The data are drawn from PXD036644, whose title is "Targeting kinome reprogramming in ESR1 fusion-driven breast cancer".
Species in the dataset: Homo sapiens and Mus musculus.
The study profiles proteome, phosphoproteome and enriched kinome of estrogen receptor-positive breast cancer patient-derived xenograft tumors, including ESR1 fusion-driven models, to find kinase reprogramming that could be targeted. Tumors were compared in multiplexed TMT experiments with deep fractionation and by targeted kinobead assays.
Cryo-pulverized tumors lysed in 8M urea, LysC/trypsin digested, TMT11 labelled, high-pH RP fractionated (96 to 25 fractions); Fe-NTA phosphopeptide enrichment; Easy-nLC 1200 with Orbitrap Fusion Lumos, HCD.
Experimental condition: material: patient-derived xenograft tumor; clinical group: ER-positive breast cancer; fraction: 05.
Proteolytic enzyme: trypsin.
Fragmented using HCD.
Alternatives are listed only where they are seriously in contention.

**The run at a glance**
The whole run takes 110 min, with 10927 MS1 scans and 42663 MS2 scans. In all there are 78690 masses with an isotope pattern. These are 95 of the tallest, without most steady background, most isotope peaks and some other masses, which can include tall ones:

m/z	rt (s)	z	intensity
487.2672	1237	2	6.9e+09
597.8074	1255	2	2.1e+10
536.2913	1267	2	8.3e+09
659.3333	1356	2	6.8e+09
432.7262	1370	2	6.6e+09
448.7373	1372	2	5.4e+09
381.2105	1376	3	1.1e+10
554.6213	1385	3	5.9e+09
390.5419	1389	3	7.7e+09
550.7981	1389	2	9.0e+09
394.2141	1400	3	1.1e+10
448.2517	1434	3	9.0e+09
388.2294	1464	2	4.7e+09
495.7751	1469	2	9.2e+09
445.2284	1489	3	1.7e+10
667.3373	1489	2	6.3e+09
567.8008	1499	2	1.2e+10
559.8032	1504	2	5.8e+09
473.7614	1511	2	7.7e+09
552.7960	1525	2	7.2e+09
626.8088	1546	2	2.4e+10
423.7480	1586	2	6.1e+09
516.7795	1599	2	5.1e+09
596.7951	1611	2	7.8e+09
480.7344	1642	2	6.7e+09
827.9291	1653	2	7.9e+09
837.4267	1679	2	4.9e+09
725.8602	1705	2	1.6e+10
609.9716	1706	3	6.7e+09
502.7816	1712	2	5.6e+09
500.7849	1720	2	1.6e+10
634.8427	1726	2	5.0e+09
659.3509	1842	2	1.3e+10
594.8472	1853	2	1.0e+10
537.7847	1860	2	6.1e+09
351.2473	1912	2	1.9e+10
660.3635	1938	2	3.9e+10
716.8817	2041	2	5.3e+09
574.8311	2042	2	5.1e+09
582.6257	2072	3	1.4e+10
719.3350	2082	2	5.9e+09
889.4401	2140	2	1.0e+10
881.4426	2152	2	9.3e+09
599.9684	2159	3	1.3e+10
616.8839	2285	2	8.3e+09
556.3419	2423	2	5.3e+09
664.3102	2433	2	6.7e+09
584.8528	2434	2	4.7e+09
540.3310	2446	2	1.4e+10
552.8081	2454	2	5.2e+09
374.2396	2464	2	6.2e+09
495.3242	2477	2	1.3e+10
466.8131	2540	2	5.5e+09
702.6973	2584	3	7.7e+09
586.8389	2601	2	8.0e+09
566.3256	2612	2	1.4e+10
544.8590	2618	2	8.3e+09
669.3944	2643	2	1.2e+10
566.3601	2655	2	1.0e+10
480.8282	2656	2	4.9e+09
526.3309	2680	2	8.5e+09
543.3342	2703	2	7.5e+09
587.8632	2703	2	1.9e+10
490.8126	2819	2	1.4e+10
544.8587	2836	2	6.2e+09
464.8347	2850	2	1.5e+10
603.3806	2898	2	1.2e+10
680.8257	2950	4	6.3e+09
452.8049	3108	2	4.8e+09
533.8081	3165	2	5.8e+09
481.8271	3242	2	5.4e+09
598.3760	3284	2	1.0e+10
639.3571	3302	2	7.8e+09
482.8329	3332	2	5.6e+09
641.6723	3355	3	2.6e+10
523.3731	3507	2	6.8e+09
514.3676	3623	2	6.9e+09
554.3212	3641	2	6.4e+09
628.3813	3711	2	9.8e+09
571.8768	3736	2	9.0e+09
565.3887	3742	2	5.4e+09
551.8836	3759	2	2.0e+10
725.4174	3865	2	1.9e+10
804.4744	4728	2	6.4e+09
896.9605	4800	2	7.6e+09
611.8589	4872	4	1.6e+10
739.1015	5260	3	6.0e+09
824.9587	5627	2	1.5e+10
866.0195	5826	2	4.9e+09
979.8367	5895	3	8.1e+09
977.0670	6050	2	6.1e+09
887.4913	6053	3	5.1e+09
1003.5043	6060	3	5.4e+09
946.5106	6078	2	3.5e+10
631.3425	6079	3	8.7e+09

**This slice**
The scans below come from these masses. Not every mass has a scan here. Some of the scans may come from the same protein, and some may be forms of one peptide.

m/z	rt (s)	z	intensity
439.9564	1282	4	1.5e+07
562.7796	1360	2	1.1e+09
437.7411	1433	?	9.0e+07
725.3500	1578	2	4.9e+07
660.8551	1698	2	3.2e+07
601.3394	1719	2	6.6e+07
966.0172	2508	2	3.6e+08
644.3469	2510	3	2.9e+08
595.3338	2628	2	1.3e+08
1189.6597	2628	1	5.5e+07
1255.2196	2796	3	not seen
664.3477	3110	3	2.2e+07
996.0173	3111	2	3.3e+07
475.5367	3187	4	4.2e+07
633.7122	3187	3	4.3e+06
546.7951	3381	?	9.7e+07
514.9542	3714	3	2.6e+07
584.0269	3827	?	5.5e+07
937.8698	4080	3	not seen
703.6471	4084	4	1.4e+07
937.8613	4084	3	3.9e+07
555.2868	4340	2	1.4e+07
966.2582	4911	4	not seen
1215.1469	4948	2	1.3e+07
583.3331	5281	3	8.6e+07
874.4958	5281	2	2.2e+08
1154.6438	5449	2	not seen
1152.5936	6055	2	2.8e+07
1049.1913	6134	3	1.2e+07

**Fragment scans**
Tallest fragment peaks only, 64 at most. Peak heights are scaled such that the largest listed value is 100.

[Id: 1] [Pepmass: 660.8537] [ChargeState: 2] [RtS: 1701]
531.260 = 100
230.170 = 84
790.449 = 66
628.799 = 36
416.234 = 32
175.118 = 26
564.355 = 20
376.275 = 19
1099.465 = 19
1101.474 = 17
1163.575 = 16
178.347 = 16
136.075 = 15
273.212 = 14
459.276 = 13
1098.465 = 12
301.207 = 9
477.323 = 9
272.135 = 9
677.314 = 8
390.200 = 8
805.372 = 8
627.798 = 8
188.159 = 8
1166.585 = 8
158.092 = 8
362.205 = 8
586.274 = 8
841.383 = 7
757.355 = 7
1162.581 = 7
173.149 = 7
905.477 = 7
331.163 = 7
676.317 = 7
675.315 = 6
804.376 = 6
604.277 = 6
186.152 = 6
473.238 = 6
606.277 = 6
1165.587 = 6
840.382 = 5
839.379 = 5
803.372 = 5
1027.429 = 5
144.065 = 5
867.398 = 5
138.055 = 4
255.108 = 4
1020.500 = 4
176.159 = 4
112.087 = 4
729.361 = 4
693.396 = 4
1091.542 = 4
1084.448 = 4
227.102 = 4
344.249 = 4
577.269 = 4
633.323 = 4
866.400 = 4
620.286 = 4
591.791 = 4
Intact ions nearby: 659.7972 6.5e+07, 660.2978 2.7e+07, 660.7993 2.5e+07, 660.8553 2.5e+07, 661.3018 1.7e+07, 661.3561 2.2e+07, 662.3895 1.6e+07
Likeliest peptide: [TMT6plex]-ADDPESTK[TMT6plex]
Estimated confidence: confident, 99%
Protein: Ubiquitin-protein ligase E3B (UBE3B, Q7Z3V4)
Identified fragments: tag ion 230.170 | a1 273.212 | b1 301.207 | y1 376.275 | b2 416.234 | y2 477.323 | b3 531.260 | y3 564.355 | y4 693.396 | a5 729.361 | b5 757.355 | y5 790.449 | y6 905.477 | y7 1020.500

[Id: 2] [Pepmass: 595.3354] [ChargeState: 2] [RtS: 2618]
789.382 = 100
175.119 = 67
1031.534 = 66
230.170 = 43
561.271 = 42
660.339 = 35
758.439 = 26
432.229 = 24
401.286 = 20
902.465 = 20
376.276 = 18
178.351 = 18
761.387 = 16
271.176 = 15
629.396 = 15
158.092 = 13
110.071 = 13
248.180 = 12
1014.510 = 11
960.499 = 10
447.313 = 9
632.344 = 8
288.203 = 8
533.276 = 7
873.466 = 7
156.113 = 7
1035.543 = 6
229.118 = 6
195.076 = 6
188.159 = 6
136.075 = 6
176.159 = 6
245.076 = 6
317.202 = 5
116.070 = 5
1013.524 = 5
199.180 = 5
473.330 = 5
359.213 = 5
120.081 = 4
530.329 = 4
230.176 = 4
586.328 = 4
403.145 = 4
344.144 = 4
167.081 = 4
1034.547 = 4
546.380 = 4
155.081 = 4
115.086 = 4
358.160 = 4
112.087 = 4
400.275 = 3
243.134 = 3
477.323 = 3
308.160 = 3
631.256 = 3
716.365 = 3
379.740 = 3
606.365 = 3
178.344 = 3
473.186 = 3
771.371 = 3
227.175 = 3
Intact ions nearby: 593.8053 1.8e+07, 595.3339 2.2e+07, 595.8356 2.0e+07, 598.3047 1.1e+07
Likeliest peptide: [TMT6plex]-SDEVEIIR
Estimated confidence: confident, 99%
Protein: Collagen alpha-1(VI) chain (Col6a1, Q04857, Mus musculus)
Identified fragments: immonium R-NH3 112.087 | y1-NH3 158.092 | y1 175.119 | II-CO internal 199.180 | II internal 227.175 | EV internal 229.118 | tag ion 230.170 | EI internal 243.134 | DE internal 245.076 | y2-NH3 271.176 | y2 288.203 | b1 317.202 | DEV internal 344.144 | EVE internal 358.160 | y3 401.286 | b2 432.229 | DEVE internal 473.186 | y4 530.329 | a3 533.276 | b3 561.271 | precursor-H2O(2+) 586.328 | y5 629.396 | a4 632.344 | b4 660.339 | y6 758.439 | a5 761.387 | b5-H2O 771.371 | b5 789.382 | y7 873.466 | b6 902.465

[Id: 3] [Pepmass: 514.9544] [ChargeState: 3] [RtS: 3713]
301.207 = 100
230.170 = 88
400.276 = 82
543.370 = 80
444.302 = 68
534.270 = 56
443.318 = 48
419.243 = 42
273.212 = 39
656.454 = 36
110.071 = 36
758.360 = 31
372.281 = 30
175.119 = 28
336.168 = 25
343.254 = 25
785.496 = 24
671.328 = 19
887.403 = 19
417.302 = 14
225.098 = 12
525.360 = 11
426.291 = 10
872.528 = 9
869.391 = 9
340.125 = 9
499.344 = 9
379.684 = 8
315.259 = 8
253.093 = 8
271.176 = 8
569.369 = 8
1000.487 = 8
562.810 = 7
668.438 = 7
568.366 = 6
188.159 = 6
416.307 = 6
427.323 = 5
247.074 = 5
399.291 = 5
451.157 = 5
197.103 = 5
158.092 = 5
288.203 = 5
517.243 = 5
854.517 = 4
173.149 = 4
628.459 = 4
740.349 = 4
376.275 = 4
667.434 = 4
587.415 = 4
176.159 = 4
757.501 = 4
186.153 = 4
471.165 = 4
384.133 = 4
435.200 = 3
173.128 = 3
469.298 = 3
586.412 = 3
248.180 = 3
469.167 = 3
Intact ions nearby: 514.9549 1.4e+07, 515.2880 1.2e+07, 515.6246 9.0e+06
Likeliest peptide: [TMT6plex]-LTVLESHDMLR
Estimated confidence: confident, 99%
Protein: Ubiquitin-protein ligase E3B (UBE3B, Q7Z3V4)
Identified fragments: immonium H 110.071 | y1-NH3 158.092 | y1 175.119 | SH-CO internal 197.103 | SH internal 225.098 | tag ion 230.170 | DM internal 247.074 | HD internal 253.093 | y2-NH3 271.176 | y2 288.203 | a1 315.259 | y5(2+) 336.168 | SHD internal 340.125 | b1 343.254 | y6(2+) 379.684 | HDM internal 384.133 | a2 416.307 | y3 419.243 | b2-H2O 426.291 | y7-H2O(2+) 435.200 | b2 444.302 | ESHD internal 469.167 | SHDM internal 471.165 | y4-NH3 517.243 | b3-H2O 525.360 | y4 534.270 | b3 543.370 | b8(2+) 562.810 | a4 628.459 | b4 656.454 | y5 671.328 | y6-H2O 740.349 | a5 757.501 | y6 758.360 | b5 785.496 | b6-H2O 854.517 | y7-H2O 869.391 | b6 872.528 | y7 887.403 | y8 1000.487

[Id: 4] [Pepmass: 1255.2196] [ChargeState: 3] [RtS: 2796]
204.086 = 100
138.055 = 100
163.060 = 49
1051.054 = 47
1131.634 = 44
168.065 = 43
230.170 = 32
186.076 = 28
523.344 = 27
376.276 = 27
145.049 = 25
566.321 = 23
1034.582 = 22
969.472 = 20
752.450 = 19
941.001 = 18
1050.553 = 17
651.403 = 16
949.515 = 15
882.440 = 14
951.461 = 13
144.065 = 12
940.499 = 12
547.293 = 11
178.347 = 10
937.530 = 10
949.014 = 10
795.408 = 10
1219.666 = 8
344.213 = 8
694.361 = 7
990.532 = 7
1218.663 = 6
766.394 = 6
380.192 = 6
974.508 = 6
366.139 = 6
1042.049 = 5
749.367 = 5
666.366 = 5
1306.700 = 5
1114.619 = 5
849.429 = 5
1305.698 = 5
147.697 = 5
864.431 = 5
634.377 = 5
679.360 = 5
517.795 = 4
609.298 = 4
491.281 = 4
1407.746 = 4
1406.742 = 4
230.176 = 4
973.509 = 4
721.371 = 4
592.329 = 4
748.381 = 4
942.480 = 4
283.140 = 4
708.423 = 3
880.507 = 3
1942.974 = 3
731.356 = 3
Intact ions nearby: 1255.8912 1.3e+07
Likeliest peptide: [TMT6plex]-N[Glycan:HexNAc2Hex9]FTSSPPGQTQFK[TMT6plex] at M+2
Estimated confidence: probable, 90%
Protein: Protein O-glucosyltransferase 3 (Poglut3, G5E897, Mus musculus)
Identified fragments: HexNAc fragment 138.055 | HexNAc fragment 144.065 | HexNAc-2H2O 168.065 | HexNAc-H2O 186.076 | HexNAc 204.086 | tag ion 230.170 | PGQ internal 283.140 | b1 344.213 | HexHexNAc 366.139 | y1 376.276 | PPGQ internal 380.192 | b2 491.281 | y7(2+) 517.795 | y2 523.344 | y8(2+) 566.321 | b3 592.329 | PPGQTQ internal 609.298 | y3-NH3 634.377 | y3 651.403 | b4 679.360 | b5-H2O 748.381 | b5-NH3 749.367 | y4 752.450 | b5 766.394 | y5 880.507 | y6 937.530 | b7-H2O 942.480 | Y0(2+) 949.014 | Y0(2+) isotope 949.515 | y7 1034.582 | Y1(2+) 1050.553 | Y1(2+) isotope 1051.054 | y8-NH3 1114.619 | y8 1131.634 | y9 1218.663 | y9 isotope 1219.666 | y10 1305.698 | y10 isotope 1306.700 | y11 1406.742 | y11 isotope 1407.746

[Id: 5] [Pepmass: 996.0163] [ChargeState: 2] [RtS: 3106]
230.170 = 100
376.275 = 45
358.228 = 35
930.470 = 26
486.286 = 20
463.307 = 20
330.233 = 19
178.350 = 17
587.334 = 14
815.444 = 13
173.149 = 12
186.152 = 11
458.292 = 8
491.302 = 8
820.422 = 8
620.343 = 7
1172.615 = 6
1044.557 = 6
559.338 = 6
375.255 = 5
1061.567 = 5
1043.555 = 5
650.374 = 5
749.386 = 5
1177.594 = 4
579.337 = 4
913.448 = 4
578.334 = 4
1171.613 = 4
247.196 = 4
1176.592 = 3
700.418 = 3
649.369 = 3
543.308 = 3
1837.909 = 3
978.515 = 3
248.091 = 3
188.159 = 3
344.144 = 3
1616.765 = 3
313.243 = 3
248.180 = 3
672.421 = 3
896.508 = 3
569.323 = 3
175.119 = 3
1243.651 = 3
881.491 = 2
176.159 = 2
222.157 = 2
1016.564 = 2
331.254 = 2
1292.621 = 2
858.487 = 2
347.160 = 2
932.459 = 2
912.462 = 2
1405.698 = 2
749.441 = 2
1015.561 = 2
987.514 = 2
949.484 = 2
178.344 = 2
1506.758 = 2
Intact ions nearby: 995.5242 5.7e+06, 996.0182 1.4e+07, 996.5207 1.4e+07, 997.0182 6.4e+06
Likeliest peptide: [TMT6plex]-QQTLDDLQAEEDK[TMT6plex]
Estimated confidence: confident, 99%
Protein: Myosin-4 (Myh4, Q5SX39, Mus musculus) (or a close relative)
Identified fragments: tag ion 230.170 | a1 330.233 | LDD internal 344.144 | b1 358.228 | y1 376.275 | a2 458.292 | b2 486.286 | y2 491.302 | a3 559.338 | b3-H2O 569.323 | b3 587.334 | y3 620.343 | a4 672.421 | b4 700.418 | y4 749.386 | b5 815.444 | y5 820.422 | b6-H2O 912.462 | b6-NH3 913.448 | b6 930.470 | precursor-NH3(2+) 987.514 | a7 1015.561 | a7 isotope 1016.564 | b7 1043.555 | b7 isotope 1044.557 | y7 1061.567 | b8 1171.613 | y8 1176.592 | y8 isotope 1177.594

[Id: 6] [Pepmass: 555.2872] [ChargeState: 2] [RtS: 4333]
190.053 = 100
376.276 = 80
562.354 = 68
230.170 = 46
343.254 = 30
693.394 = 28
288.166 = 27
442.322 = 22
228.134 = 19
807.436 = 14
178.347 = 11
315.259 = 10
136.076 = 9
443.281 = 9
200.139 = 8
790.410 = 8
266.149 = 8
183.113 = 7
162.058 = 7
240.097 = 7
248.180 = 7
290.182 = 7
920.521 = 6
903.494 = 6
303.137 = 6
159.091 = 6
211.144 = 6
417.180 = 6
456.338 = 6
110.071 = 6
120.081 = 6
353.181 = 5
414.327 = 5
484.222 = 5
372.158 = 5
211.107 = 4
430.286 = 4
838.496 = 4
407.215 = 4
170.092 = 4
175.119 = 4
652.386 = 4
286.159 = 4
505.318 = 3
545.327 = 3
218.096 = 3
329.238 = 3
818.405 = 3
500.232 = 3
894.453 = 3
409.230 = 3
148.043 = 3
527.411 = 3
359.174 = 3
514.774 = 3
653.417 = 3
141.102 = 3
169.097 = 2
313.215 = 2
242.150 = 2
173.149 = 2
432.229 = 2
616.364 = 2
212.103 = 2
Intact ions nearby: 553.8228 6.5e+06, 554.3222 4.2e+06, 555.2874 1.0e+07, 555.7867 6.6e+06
Likeliest peptide: [Acetyl]-M[Oxidation]VGAMWK[TMT6plex]
Estimated confidence: probable, 95%
Protein: Probable serine carboxypeptidase CPVL (CPVL, Q9H3G5)
Identified fragments: immonium W 159.091 | a1 162.058 | b1 190.053 | VGA internal 228.134 | tag ion 230.170 | b4-CH4SO 353.181 | VGAM internal 359.174 | y1 376.276 | b4 417.180 | b5-CH4SO 484.222 | y2-NH3 545.327 | y2 562.354 | y3 693.394 | y6-NH3 903.494 | y6 920.521

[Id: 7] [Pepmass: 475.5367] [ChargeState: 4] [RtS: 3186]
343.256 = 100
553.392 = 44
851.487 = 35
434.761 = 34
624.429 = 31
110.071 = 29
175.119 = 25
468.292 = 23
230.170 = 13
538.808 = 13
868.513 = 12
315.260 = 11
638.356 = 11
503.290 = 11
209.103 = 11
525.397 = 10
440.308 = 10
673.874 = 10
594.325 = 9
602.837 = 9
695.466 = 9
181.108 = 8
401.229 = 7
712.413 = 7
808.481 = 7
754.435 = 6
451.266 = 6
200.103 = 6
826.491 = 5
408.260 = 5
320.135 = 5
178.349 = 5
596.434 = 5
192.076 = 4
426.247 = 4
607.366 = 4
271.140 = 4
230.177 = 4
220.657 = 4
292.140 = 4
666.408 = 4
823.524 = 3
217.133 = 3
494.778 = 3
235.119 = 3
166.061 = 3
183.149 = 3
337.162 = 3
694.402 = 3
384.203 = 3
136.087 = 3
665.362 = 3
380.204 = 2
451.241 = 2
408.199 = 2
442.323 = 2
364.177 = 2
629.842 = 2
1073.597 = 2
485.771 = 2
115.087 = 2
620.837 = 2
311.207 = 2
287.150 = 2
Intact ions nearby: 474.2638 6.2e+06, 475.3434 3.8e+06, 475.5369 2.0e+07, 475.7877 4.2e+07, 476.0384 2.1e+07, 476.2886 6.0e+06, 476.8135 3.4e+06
Likeliest peptide: [TMT6plex]-LPLAAQAHPFRPPVR
Estimated confidence: confident, 99%
Protein: Inter alpha-trypsin inhibitor, heavy chain 4 (Itih4, A6X935, Mus musculus)
Identified fragments: immonium H 110.071 | y1 175.119 | AH-CO internal 181.108 | AQ internal 200.103 | AH internal 209.103 | tag ion 230.170 | HP internal 235.119 | AAQ internal 271.140 | a1 315.260 | QAH internal 337.162 | b1 343.256 | PFR internal 401.229 | AQAH internal 408.199 | y7-NH3(2+) 426.247 | y7(2+) 434.761 | b2 440.308 | y4-NH3 451.266 | y4 468.292 | y8-NH3(2+) 494.778 | y8(2+) 503.290 | a3 525.397 | y9(2+) 538.808 | b3 553.392 | y10-NH3(2+) 594.325 | a4 596.434 | y10(2+) 602.837 | y5-NH3 607.366 | b4 624.429 | y11-NH3(2+) 629.842 | y11(2+) 638.356 | y12-NH3(2+) 665.362 | y12(2+) 673.874 | PFRPPV internal 694.402 | b5 695.466 | y6-NH3 754.435 | b6 823.524 | y7-NH3 851.487 | y7 868.513

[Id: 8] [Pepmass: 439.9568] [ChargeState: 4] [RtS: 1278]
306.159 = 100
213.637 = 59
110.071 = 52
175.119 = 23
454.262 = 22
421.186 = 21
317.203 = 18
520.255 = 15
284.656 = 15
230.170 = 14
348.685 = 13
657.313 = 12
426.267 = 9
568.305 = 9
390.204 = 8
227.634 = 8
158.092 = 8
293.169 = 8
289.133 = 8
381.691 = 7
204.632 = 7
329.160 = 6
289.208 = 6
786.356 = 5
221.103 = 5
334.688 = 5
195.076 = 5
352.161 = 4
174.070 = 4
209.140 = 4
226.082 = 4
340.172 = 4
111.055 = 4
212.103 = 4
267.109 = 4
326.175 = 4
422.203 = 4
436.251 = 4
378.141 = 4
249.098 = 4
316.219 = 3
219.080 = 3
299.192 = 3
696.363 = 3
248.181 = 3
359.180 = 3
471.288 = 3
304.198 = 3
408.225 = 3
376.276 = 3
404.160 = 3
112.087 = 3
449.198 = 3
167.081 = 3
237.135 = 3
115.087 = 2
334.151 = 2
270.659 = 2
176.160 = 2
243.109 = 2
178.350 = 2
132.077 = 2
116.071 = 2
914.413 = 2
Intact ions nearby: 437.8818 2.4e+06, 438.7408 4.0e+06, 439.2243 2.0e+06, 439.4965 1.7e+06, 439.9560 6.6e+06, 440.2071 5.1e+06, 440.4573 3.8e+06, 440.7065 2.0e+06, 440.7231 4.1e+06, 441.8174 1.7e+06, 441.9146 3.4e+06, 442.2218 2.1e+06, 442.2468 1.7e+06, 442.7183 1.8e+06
Likeliest peptide: [TMT6plex]-SHNQM[Oxidation]QEHVDMR
Estimated confidence: confident, 99%
Protein: Collagen alpha-1(VI) chain (Col6a1, Q04857, Mus musculus)
Identified fragments: immonium H 110.071 | immonium R-NH3 112.087 | y1-NH3 158.092 | y1 175.119 | HV-CO internal 209.140 | b2(2+) 227.634 | tag ion 230.170 | HV internal 237.135 | NQ internal 243.109 | EH-H2O internal 249.098 | EH internal 267.109 | b3(2+) 284.656 | y2-NH3 289.133 | a1 289.208 | y2 306.159 | b1 317.203 | y5(2+) 329.160 | b4-NH3(2+) 340.172 | b4(2+) 348.685 | HVD internal 352.161 | y3-NH3 404.160 | y3 421.186 | b5(2+) 422.203 | a2 426.267 | b2-H2O 436.251 | y7-NH3(2+) 449.198 | b2 454.262 | y4 520.255 | b3 568.305 | y5 657.313 | b4 696.363 | y6 786.356 | y7 914.413

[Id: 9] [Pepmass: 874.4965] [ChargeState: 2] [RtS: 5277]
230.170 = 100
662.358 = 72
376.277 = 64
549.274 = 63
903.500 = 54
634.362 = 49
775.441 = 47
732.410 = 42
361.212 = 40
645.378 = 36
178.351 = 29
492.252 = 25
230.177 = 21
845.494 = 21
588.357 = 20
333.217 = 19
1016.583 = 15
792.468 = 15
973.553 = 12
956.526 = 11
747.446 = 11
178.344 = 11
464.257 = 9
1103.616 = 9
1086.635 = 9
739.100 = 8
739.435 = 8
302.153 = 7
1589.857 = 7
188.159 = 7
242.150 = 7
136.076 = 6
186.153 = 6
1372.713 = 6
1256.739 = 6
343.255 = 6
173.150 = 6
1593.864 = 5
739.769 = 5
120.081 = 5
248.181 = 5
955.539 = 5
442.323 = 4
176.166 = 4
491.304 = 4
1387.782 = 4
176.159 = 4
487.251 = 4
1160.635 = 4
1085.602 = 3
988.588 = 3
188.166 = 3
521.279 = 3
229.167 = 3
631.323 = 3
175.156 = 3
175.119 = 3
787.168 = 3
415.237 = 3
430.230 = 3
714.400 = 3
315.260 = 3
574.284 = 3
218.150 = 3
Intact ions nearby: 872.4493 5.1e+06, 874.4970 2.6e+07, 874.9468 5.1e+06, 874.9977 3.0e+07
Likeliest peptide: [TMT6plex]-MMGLLQLSGPDK[TMT6plex]
Estimated confidence: confident, 99%
Protein: Inter alpha-trypsin inhibitor, heavy chain 4 (Itih4, A6X935, Mus musculus)
Identified fragments: tag ion 230.170 | LQ internal 242.150 | MGL internal 302.153 | a1 333.217 | b1 361.212 | y1 376.277 | MGLL internal 415.237 | a2 464.257 | y2 491.304 | b2 492.252 | a3 521.279 | b3 549.274 | y3 588.357 | a4 634.362 | y4 645.378 | b4 662.358 | y5-H2O 714.400 | y5 732.410 | a5 747.446 | b5 775.441 | y6 845.494 | b6 903.500 | y7-H2O 955.539 | y7-NH3 956.526 | y7 973.553 | a7 988.588 | b7 1016.583 | b8-H2O 1085.602 | y8 1086.635 | b8 1103.616 | b9 1160.635 | y10 1256.739 | b11 1372.713 | y11 1387.782

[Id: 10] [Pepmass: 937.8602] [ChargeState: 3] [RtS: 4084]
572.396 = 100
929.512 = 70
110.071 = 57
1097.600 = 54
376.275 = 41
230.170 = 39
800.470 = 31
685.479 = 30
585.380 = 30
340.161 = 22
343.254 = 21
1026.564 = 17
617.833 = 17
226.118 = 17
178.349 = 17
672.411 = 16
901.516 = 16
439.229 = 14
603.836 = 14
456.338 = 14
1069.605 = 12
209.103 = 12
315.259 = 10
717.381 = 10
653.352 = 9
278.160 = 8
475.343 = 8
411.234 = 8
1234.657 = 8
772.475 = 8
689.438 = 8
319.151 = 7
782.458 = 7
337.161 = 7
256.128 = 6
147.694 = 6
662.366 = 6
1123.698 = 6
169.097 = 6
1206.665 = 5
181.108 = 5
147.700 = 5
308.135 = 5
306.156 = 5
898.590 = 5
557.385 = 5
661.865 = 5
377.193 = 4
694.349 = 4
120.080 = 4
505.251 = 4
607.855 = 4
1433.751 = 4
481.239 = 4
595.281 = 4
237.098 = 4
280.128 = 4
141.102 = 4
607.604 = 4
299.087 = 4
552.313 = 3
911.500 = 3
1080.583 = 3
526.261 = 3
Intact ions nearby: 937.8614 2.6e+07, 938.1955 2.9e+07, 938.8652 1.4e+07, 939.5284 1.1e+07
Likeliest peptide: [TMT6plex]-LLESQEPAHAQPASPQNVLPVK[TMT6plex]
Estimated confidence: confident, 99%
Protein: Ubiquitin-protein ligase E3B (UBE3B, Q7Z3V4)
Identified fragments: immonium H 110.071 | PA-CO internal 141.102 | PA internal 169.097 | AH-CO internal 181.108 | AH internal 209.103 | QP internal 226.118 | tag ion 230.170 | PAS internal 256.128 | PAH internal 306.156 | a1 315.259 | HAQ internal 337.161 | PQN internal 340.161 | b1 343.254 | y1 376.275 | PAHA internal 377.193 | PQNV internal 439.229 | b2 456.338 | y2 475.343 | PASPQ internal 481.239 | PAHAQ internal 505.251 | PQNVL internal 552.313 | a3 557.385 | y3 572.396 | b3 585.380 | PASPQN internal 595.281 | b9(2+) 617.833 | b10(2+) 653.352 | b4 672.411 | y4 685.479 | b11(2+) 717.381 | a5 772.475 | b5-H2O 782.458 | b5 800.470 | y6 898.590 | a6 901.516 | b6-H2O 911.500 | b6 929.512 | b7 1026.564 | a8 1069.605 | b8-NH3 1080.583 | b8 1097.600 | y8 1123.698 | a9 1206.665 | b9 1234.657 | b11 1433.751

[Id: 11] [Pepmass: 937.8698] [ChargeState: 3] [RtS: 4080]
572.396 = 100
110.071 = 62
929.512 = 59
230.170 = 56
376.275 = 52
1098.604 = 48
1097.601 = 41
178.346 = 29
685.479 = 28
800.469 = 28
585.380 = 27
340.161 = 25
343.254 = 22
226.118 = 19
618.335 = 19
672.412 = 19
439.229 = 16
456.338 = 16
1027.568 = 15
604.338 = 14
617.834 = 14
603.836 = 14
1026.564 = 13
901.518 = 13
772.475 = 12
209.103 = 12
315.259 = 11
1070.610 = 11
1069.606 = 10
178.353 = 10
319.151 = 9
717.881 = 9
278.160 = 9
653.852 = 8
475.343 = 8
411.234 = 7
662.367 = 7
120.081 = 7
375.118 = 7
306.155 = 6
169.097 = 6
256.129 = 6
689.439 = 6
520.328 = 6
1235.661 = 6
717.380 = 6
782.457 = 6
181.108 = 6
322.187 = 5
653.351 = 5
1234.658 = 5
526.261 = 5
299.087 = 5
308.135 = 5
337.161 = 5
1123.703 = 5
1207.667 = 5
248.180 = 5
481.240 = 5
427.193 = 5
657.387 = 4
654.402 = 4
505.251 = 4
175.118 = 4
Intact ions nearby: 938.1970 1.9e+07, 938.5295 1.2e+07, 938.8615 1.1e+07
The same precursor as scan 10 and at about the same time. The peaks in common include that scan's b9(2+), b10(2+), b11(2+), y1, y2, y3, y4 and y8.
Likeliest peptide: [TMT6plex]-LLESQEPAHAQPASPQNVLPVK[TMT6plex]
Estimated confidence: probable, 90%
Protein: Ubiquitin-protein ligase E3B (UBE3B, Q7Z3V4)
Identified fragments: immonium H 110.071 | PA internal 169.097 | AH-CO internal 181.108 | AH internal 209.103 | QP internal 226.118 | tag ion 230.170 | PAS internal 256.129 | PAH internal 306.155 | a1 315.259 | HAQ internal 337.161 | PQN internal 340.161 | b1 343.254 | y1 376.275 | SPQN internal 427.193 | PQNV internal 439.229 | b2 456.338 | y2 475.343 | PASPQ internal 481.240 | PAHAQ internal 505.251 | y3 572.396 | b3 585.380 | b9(2+) 617.834 | b9(2+) isotope 618.335 | b10(2+) 653.351 | b10(2+) isotope 653.852 | b4-H2O 654.402 | b4 672.412 | y4 685.479 | b11(2+) 717.380 | b11(2+) isotope 717.881 | a5 772.475 | b5-H2O 782.457 | b5 800.469 | a6 901.518 | b6 929.512 | b7 1026.564 | b7 isotope 1027.568 | a8 1069.606 | a8 isotope 1070.610 | b8 1097.601 | b8 isotope 1098.604 | y8 1123.703 | b9 1234.658 | b9 isotope 1235.661

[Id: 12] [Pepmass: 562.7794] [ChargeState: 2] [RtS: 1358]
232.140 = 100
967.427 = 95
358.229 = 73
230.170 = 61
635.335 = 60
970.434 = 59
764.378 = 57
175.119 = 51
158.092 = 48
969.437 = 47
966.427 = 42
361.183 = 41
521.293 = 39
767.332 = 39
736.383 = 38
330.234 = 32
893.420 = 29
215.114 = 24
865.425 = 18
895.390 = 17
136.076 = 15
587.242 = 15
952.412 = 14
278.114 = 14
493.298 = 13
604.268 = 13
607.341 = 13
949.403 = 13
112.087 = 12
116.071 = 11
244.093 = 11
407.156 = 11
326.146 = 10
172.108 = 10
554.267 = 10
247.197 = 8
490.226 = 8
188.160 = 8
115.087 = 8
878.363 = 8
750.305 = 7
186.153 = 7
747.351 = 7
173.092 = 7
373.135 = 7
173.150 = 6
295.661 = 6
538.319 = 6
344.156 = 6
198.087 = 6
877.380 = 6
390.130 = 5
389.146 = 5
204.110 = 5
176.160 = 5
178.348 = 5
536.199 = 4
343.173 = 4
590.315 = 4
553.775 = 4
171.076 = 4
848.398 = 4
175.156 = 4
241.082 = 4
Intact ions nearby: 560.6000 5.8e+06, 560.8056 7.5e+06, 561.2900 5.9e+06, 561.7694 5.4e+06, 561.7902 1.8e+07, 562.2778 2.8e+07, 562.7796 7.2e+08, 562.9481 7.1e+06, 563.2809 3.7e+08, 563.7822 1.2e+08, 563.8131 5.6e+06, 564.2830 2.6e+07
Likeliest peptide: [TMT6plex]-QYNEEGR
Estimated confidence: confident, 99%
Protein: Heterogeneous nuclear ribonucleoprotein U-like protein 1 (HNRNPUL1, Q9BUJ2)
Identified fragments: immonium R-NH3 112.087 | immonium Y 136.076 | y1-NH3 158.092 | y1 175.119 | y2-NH3 215.114 | tag ion 230.170 | y2 232.140 | NE internal 244.093 | YN internal 278.114 | a1 330.234 | y3-H2O 343.173 | y3-NH3 344.156 | b1 358.229 | y3 361.183 | NEE internal 373.135 | YNE-H2O internal 389.146 | YNE internal 407.156 | y4 490.226 | a2 493.298 | b2 521.293 | YNEE internal 536.199 | precursor-H2O(2+) 553.775 | precursor-NH3(2+) 554.267 | y5-NH3 587.242 | y5 604.268 | a3 607.341 | b3 635.335 | a4 736.383 | b4-NH3 747.351 | y6-NH3 750.305 | b4 764.378 | y6 767.332 | a5 865.425 | b5 893.420

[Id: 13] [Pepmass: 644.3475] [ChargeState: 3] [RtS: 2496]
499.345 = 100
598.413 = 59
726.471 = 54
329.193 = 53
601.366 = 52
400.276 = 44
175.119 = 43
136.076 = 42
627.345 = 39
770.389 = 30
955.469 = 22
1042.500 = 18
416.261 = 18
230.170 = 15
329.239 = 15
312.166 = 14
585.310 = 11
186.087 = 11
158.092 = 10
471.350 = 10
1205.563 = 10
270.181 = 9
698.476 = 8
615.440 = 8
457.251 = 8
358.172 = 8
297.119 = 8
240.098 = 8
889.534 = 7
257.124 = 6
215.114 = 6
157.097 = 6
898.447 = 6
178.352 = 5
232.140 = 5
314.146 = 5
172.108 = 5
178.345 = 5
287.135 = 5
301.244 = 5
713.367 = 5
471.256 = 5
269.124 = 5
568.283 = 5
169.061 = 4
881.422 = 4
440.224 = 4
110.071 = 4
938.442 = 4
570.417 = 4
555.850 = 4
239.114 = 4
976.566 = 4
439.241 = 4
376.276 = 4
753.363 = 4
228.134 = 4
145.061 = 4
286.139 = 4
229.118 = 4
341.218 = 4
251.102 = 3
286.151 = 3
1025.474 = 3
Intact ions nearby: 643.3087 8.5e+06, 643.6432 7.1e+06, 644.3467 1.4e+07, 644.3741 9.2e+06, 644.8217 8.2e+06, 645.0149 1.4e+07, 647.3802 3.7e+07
Likeliest peptide: [TMT6plex]-VAVVQYSGQGQQQPGR
Estimated confidence: confident, 99%
Protein: Collagen alpha-1(VI) chain (Col6a1, Q04857, Mus musculus)
Identified fragments: immonium Y 136.076 | SG internal 145.061 | y1-NH3 158.092 | y1 175.119 | GQ internal 186.087 | y2-NH3 215.114 | VQ internal 228.134 | tag ion 230.170 | y2 232.140 | YS internal 251.102 | QQ internal 257.124 | AVV internal 270.181 | a1 301.244 | y3-NH3 312.166 | QGQ internal 314.146 | y3 329.193 | b1 329.239 | b2 400.276 | y4-H2O 439.241 | y4-NH3 440.224 | y4 457.251 | a3 471.350 | b3 499.345 | y5-NH3 568.283 | a4 570.417 | y5 585.310 | b4 598.413 | a5 698.476 | y6 713.367 | b5 726.471 | y7-NH3 753.363 | y7 770.389 | y8-NH3 881.422 | b6 889.534 | y8 898.447 | y9-NH3 938.442 | y9 955.469 | b7 976.566 | y10-NH3 1025.474 | y10 1042.500 | y11 1205.563

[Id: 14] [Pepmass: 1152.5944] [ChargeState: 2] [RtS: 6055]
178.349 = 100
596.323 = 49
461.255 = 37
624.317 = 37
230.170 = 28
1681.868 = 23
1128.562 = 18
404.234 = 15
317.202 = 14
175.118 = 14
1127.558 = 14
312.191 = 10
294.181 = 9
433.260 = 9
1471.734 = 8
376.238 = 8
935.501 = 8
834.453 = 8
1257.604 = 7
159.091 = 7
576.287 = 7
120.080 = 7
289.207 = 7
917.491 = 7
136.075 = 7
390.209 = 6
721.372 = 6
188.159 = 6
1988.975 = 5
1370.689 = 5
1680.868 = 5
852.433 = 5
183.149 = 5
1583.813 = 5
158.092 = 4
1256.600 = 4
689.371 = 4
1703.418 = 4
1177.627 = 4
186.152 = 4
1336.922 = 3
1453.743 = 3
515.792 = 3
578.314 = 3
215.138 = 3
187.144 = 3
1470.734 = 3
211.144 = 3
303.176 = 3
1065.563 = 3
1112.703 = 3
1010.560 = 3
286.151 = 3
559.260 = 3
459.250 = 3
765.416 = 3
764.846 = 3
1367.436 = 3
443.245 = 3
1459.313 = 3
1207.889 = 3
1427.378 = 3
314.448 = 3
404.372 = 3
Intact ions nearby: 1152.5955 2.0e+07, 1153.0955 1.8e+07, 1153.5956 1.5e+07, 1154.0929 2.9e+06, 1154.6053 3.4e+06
Likeliest peptide: [TMT6plex]-SSGYPLTIEGFAYLWSGAR
Estimated confidence: confident, 99%
Protein: Heterogeneous nuclear ribonucleoprotein U-like protein 1 (HNRNPUL1, Q9BUJ2)
Identified fragments: immonium F 120.080 | immonium Y 136.075 | y1-NH3 158.092 | immonium W 159.091 | y1 175.118 | PL-CO internal 183.149 | LT-CO internal 187.144 | PL internal 211.144 | LT internal 215.138 | tag ion 230.170 | y3-NH3 286.151 | a1 289.207 | PLT-H2O internal 294.181 | y3 303.176 | PLT internal 312.191 | b1 317.202 | a2 376.238 | y4 390.209 | b2 404.234 | a3 433.260 | b3-H2O 443.245 | b3 461.255 | y5-NH3 559.260 | y5 576.287 | a4 596.323 | b4 624.317 | y6 689.371 | b5 721.372 | b6 834.453 | y7 852.433 | b7-H2O 917.491 | b7 935.501 | y10 1127.558 | y10 isotope 1128.562 | b9 1177.627 | y11 1256.600 | y13 1470.734 | y14 1583.813 | y15 1680.868

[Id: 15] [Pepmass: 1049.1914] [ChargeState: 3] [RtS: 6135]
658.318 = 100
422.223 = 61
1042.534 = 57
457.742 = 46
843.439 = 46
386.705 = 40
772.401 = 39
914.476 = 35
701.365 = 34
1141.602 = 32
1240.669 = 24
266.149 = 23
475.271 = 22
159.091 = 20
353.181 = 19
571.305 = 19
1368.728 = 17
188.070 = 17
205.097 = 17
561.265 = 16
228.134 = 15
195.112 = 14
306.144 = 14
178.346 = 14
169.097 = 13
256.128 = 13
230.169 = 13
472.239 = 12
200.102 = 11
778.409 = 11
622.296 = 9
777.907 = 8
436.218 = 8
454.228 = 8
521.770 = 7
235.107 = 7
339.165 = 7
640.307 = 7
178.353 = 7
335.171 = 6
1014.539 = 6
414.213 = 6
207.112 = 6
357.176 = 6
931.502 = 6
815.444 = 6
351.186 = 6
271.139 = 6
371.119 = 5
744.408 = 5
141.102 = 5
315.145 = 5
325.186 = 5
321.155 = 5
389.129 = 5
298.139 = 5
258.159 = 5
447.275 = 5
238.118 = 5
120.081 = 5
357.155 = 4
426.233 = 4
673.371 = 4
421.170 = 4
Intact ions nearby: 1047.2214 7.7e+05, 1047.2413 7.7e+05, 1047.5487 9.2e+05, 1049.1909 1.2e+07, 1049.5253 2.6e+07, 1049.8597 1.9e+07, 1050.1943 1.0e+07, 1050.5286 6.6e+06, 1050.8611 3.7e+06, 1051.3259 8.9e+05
Likeliest peptide: [TMT6plex]-GSTPEAAAQVVQWVSFADSDIVPPASTW
Estimated confidence: probable, 90%
Protein: Elongation factor 1-gamma (EEF1G, P26641)
Identified fragments: immonium F 120.081 | PA-CO internal 141.102 | immonium W 159.091 | PA internal 169.097 | PP internal 195.112 | AQ internal 200.102 | y1 205.097 | SF-CO internal 207.112 | QV internal 228.134 | tag ion 230.169 | SF internal 235.107 | PAS-H2O internal 238.118 | PAS internal 256.128 | PPA internal 266.149 | AAQ internal 271.139 | PEA internal 298.139 | y2 306.144 | QW internal 315.145 | PPAS internal 353.181 | PAST internal 357.176 | ADSD internal 389.129 | VQW internal 414.213 | SFAD internal 421.170 | a3 447.275 | PPAST internal 454.228 | b3 475.271 | y5 561.265 | y6-H2O 640.307 | y6 658.318 | a5 673.371 | b5 701.365 | a6 744.408 | b6 772.401 | a7 815.444 | b7 843.439 | b8 914.476 | a9 1014.539 | b9 1042.534 | b10 1141.602 | b11 1240.669 | b12 1368.728

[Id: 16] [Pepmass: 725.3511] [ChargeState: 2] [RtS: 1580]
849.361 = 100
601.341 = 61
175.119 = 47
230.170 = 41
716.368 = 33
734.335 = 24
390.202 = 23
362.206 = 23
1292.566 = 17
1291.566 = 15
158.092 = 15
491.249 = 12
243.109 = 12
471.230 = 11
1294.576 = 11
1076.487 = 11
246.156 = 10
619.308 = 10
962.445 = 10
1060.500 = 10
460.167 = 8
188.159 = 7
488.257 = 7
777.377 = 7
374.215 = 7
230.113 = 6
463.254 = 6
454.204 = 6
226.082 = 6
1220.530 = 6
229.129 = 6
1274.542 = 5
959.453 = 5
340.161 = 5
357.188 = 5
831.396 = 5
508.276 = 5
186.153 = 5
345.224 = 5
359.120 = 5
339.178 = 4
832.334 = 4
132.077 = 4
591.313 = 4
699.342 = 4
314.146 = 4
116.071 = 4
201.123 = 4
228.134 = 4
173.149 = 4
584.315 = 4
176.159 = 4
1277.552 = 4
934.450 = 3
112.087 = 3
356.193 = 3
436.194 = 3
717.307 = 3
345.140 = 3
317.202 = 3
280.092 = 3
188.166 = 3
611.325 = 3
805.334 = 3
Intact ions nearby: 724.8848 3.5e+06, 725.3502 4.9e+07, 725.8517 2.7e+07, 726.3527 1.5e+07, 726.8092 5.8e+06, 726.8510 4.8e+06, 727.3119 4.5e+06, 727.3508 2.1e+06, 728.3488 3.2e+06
Likeliest peptide: [TMT6plex]-C[Carbamidomethyl]TQDDINQAR
Estimated confidence: confident, 99%
Protein: Epidermal growth factor receptor substrate 15-like 1 (Eps15l1, Q60902, Mus musculus)
Identified fragments: immonium R-NH3 112.087 | y1-NH3 158.092 | y1 175.119 | IN internal 228.134 | y2-NH3 229.129 | TQ internal 230.113 | tag ion 230.170 | NQ internal 243.109 | y2 246.156 | NQA internal 314.146 | TQD internal 345.140 | INQ internal 356.193 | y3-NH3 357.188 | QDD internal 359.120 | a1 362.206 | y3 374.215 | b1 390.202 | TQDD internal 460.167 | a2 463.254 | y4-NH3 471.230 | y4 488.257 | b2 491.249 | y5-NH3 584.315 | a3 591.313 | y5 601.341 | b3 619.308 | y6-NH3 699.342 | y6 716.368 | b4-NH3 717.307 | b4 734.335 | y7 831.396 | b5-NH3 832.334 | b5 849.361 | a6 934.450 | y8 959.453 | b6 962.445 | y9 1060.500 | b7 1076.487

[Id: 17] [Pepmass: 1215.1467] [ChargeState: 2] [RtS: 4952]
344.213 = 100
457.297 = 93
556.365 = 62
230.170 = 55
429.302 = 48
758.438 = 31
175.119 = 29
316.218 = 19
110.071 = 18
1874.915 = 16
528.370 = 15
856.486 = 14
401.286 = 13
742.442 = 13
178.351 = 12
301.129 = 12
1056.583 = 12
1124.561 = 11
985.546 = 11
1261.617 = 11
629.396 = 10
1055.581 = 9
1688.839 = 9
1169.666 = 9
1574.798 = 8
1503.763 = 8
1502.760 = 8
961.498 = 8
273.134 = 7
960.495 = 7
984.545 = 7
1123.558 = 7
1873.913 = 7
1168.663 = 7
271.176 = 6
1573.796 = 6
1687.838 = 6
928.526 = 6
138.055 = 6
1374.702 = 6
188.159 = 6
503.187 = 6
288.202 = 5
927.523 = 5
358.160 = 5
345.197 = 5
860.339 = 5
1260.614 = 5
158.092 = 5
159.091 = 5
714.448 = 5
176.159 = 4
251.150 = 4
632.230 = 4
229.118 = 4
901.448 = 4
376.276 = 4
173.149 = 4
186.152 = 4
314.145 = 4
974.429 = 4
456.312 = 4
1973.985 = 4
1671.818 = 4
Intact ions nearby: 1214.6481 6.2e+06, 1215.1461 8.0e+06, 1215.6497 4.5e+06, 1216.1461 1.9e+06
Likeliest peptide: [TMT6plex]-NLVWNAGALHYSDEVEIIR at M+1
Estimated confidence: confident, 99%
Protein: Collagen alpha-1(VI) chain (Col6a1, Q04857, Mus musculus)
Identified fragments: immonium H 110.071 | y1-NH3 158.092 | immonium W 159.091 | y1 175.119 | EV internal 229.118 | tag ion 230.170 | LH internal 251.150 | y2-NH3 271.176 | WN-CO internal 273.134 | y2 288.202 | WN internal 301.129 | NAGA internal 314.145 | a1 316.218 | b1 344.213 | EVE internal 358.160 | y3 401.286 | a2 429.302 | b2 457.297 | HYSD internal 503.187 | a3 528.370 | b3 556.365 | y5 629.396 | a4 714.448 | b4 742.442 | y6 758.438 | b5 856.486 | b6 927.523 | b6 isotope 928.526 | y8 960.495 | y8 isotope 961.498 | b7 984.545 | b7 isotope 985.546 | b8 1055.581 | b8 isotope 1056.583 | y9 1123.558 | y9 isotope 1124.561 | b9 1168.663 | b9 isotope 1169.666 | y10 1260.614 | y10 isotope 1261.617

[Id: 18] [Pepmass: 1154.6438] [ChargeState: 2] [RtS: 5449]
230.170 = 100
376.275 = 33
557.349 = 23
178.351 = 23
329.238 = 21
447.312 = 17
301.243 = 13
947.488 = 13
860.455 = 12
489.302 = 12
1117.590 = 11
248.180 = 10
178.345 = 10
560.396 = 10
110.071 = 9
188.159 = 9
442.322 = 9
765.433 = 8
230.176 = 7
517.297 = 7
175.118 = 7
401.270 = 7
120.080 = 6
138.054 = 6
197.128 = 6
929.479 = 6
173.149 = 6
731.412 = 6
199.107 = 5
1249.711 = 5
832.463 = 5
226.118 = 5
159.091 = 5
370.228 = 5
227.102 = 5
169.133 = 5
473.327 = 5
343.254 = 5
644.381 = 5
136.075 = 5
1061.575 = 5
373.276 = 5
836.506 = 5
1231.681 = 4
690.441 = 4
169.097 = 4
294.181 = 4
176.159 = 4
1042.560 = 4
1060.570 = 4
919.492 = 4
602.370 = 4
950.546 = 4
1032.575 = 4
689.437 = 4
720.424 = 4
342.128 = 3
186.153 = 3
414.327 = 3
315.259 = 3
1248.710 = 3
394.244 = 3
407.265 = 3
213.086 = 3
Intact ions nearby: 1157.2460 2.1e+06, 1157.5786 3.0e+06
Likeliest peptide: [TMT6plex]-VLDSSESIGLQNFEIAK[TMT6plex]
Estimated confidence: confident, 99%
Protein: Collagen alpha-1(VI) chain (Col6a1, Q04857, Mus musculus)
Identified fragments: immonium F 120.080 | tag ion 230.170 | a1 301.243 | b1 329.238 | y1 376.275 | a2 414.327 | b2 442.322 | y2 447.312 | b3 557.349 | y3 560.396 | b4 644.381 | y4 689.437 | b5 731.412 | a6 832.463 | y5 836.506 | b6 860.455 | a7 919.492 | b7-H2O 929.479 | b7 947.488 | y6 950.546 | a8 1032.575 | b8-H2O 1042.560 | b8 1060.570 | y7-NH3 1061.575 | b9 1117.590 | y9-NH3 1231.681 | y9 1248.710

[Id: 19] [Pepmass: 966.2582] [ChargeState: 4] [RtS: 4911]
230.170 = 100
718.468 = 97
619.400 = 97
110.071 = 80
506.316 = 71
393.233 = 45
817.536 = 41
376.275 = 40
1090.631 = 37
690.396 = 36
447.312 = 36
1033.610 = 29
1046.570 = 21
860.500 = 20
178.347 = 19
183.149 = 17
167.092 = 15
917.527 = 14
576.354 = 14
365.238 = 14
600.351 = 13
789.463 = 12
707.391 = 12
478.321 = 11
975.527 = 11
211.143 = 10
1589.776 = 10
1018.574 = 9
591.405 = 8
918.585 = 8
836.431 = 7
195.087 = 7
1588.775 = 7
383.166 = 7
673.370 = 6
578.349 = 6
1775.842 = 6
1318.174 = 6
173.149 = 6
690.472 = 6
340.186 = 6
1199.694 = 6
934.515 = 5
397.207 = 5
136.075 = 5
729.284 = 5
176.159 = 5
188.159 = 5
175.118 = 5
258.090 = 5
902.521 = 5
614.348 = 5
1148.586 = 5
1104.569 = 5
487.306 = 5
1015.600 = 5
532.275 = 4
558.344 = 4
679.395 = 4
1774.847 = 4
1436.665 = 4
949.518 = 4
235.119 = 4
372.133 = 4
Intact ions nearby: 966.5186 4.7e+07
Likeliest peptide: no peptide assigned

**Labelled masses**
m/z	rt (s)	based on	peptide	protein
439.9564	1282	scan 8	[TMT6plex]-SHNQM[Oxidation]QEHVDMR	Col6a1
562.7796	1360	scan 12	[TMT6plex]-QYNEEGR	HNRNPUL1
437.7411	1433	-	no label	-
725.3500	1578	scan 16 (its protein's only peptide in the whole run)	[TMT6plex]-C[Carbamidomethyl]TQDDINQAR	Eps15l1 (rests on one peptide)
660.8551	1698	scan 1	[TMT6plex]-ADDPESTK[TMT6plex]	UBE3B
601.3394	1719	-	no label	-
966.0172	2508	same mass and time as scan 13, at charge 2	[TMT6plex]-VAVVQYSGQGQQQPGR	Col6a1
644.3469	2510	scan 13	[TMT6plex]-VAVVQYSGQGQQQPGR	Col6a1
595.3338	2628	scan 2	[TMT6plex]-SDEVEIIR	Col6a1
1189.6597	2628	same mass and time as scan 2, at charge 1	[TMT6plex]-SDEVEIIR	Col6a1
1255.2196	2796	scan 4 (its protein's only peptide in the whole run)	[TMT6plex]-N[Glycan:HexNAc2Hex9]FTSSPPGQTQFK[TMT6plex] at M+2	Poglut3 (rests on one peptide)
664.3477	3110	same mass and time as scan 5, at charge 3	[TMT6plex]-QQTLDDLQAEEDK[TMT6plex]	Myh4 (or a close relative)
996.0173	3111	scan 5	[TMT6plex]-QQTLDDLQAEEDK[TMT6plex]	Myh4 (or a close relative)
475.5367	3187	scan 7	[TMT6plex]-LPLAAQAHPFRPPVR	Itih4
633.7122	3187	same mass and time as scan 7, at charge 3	[TMT6plex]-LPLAAQAHPFRPPVR	Itih4
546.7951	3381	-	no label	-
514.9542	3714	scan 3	[TMT6plex]-LTVLESHDMLR	UBE3B
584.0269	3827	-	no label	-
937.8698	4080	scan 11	[TMT6plex]-LLESQEPAHAQPASPQNVLPVK[TMT6plex]	UBE3B
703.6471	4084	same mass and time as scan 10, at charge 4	[TMT6plex]-LLESQEPAHAQPASPQNVLPVK[TMT6plex]	UBE3B
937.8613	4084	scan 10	[TMT6plex]-LLESQEPAHAQPASPQNVLPVK[TMT6plex]	UBE3B
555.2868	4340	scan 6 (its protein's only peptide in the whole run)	[Acetyl]-M[Oxidation]VGAMWK[TMT6plex]	CPVL (rests on one peptide)
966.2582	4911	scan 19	no label	-
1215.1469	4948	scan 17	[TMT6plex]-NLVWNAGALHYSDEVEIIR at M+1	Col6a1
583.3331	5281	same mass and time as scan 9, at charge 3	[TMT6plex]-MMGLLQLSGPDK[TMT6plex]	Itih4
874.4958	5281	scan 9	[TMT6plex]-MMGLLQLSGPDK[TMT6plex]	Itih4
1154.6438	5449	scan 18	[TMT6plex]-VLDSSESIGLQNFEIAK[TMT6plex]	Col6a1
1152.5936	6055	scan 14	[TMT6plex]-SSGYPLTIEGFAYLWSGAR	HNRNPUL1
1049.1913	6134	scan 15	[TMT6plex]-GSTPEAAAQVVQWVSFADSDIVPPASTW	EEF1G

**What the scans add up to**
- Scans 1, 3, 10 and 11: 3 peptides of Ubiquitin-protein ligase E3B (UBE3B, Q7Z3V4). These scans cover residues 63-70, 275-285 and 406-427 of its 1068 residues.
- Scans 2, 8, 13, 17 and 18: 5 peptides of Collagen alpha-1(VI) chain (Col6a1, Q04857, Mus musculus). These scans cover residues 82-100, 618-634, 665-676 and 870-885 of its 1025 residues.
- Scans 7 and 9: 2 peptides of Inter alpha-trypsin inhibitor, heavy chain 4 (Itih4, A6X935, Mus musculus). These scans cover residues 618-632 and 843-854 of its 942 residues.
- Scans 12 and 14: 2 peptides of Heterogeneous nuclear ribonucleoprotein U-like protein 1 (HNRNPUL1, Q9BUJ2). These scans cover residues 229-247 and 593-599 of its 856 residues.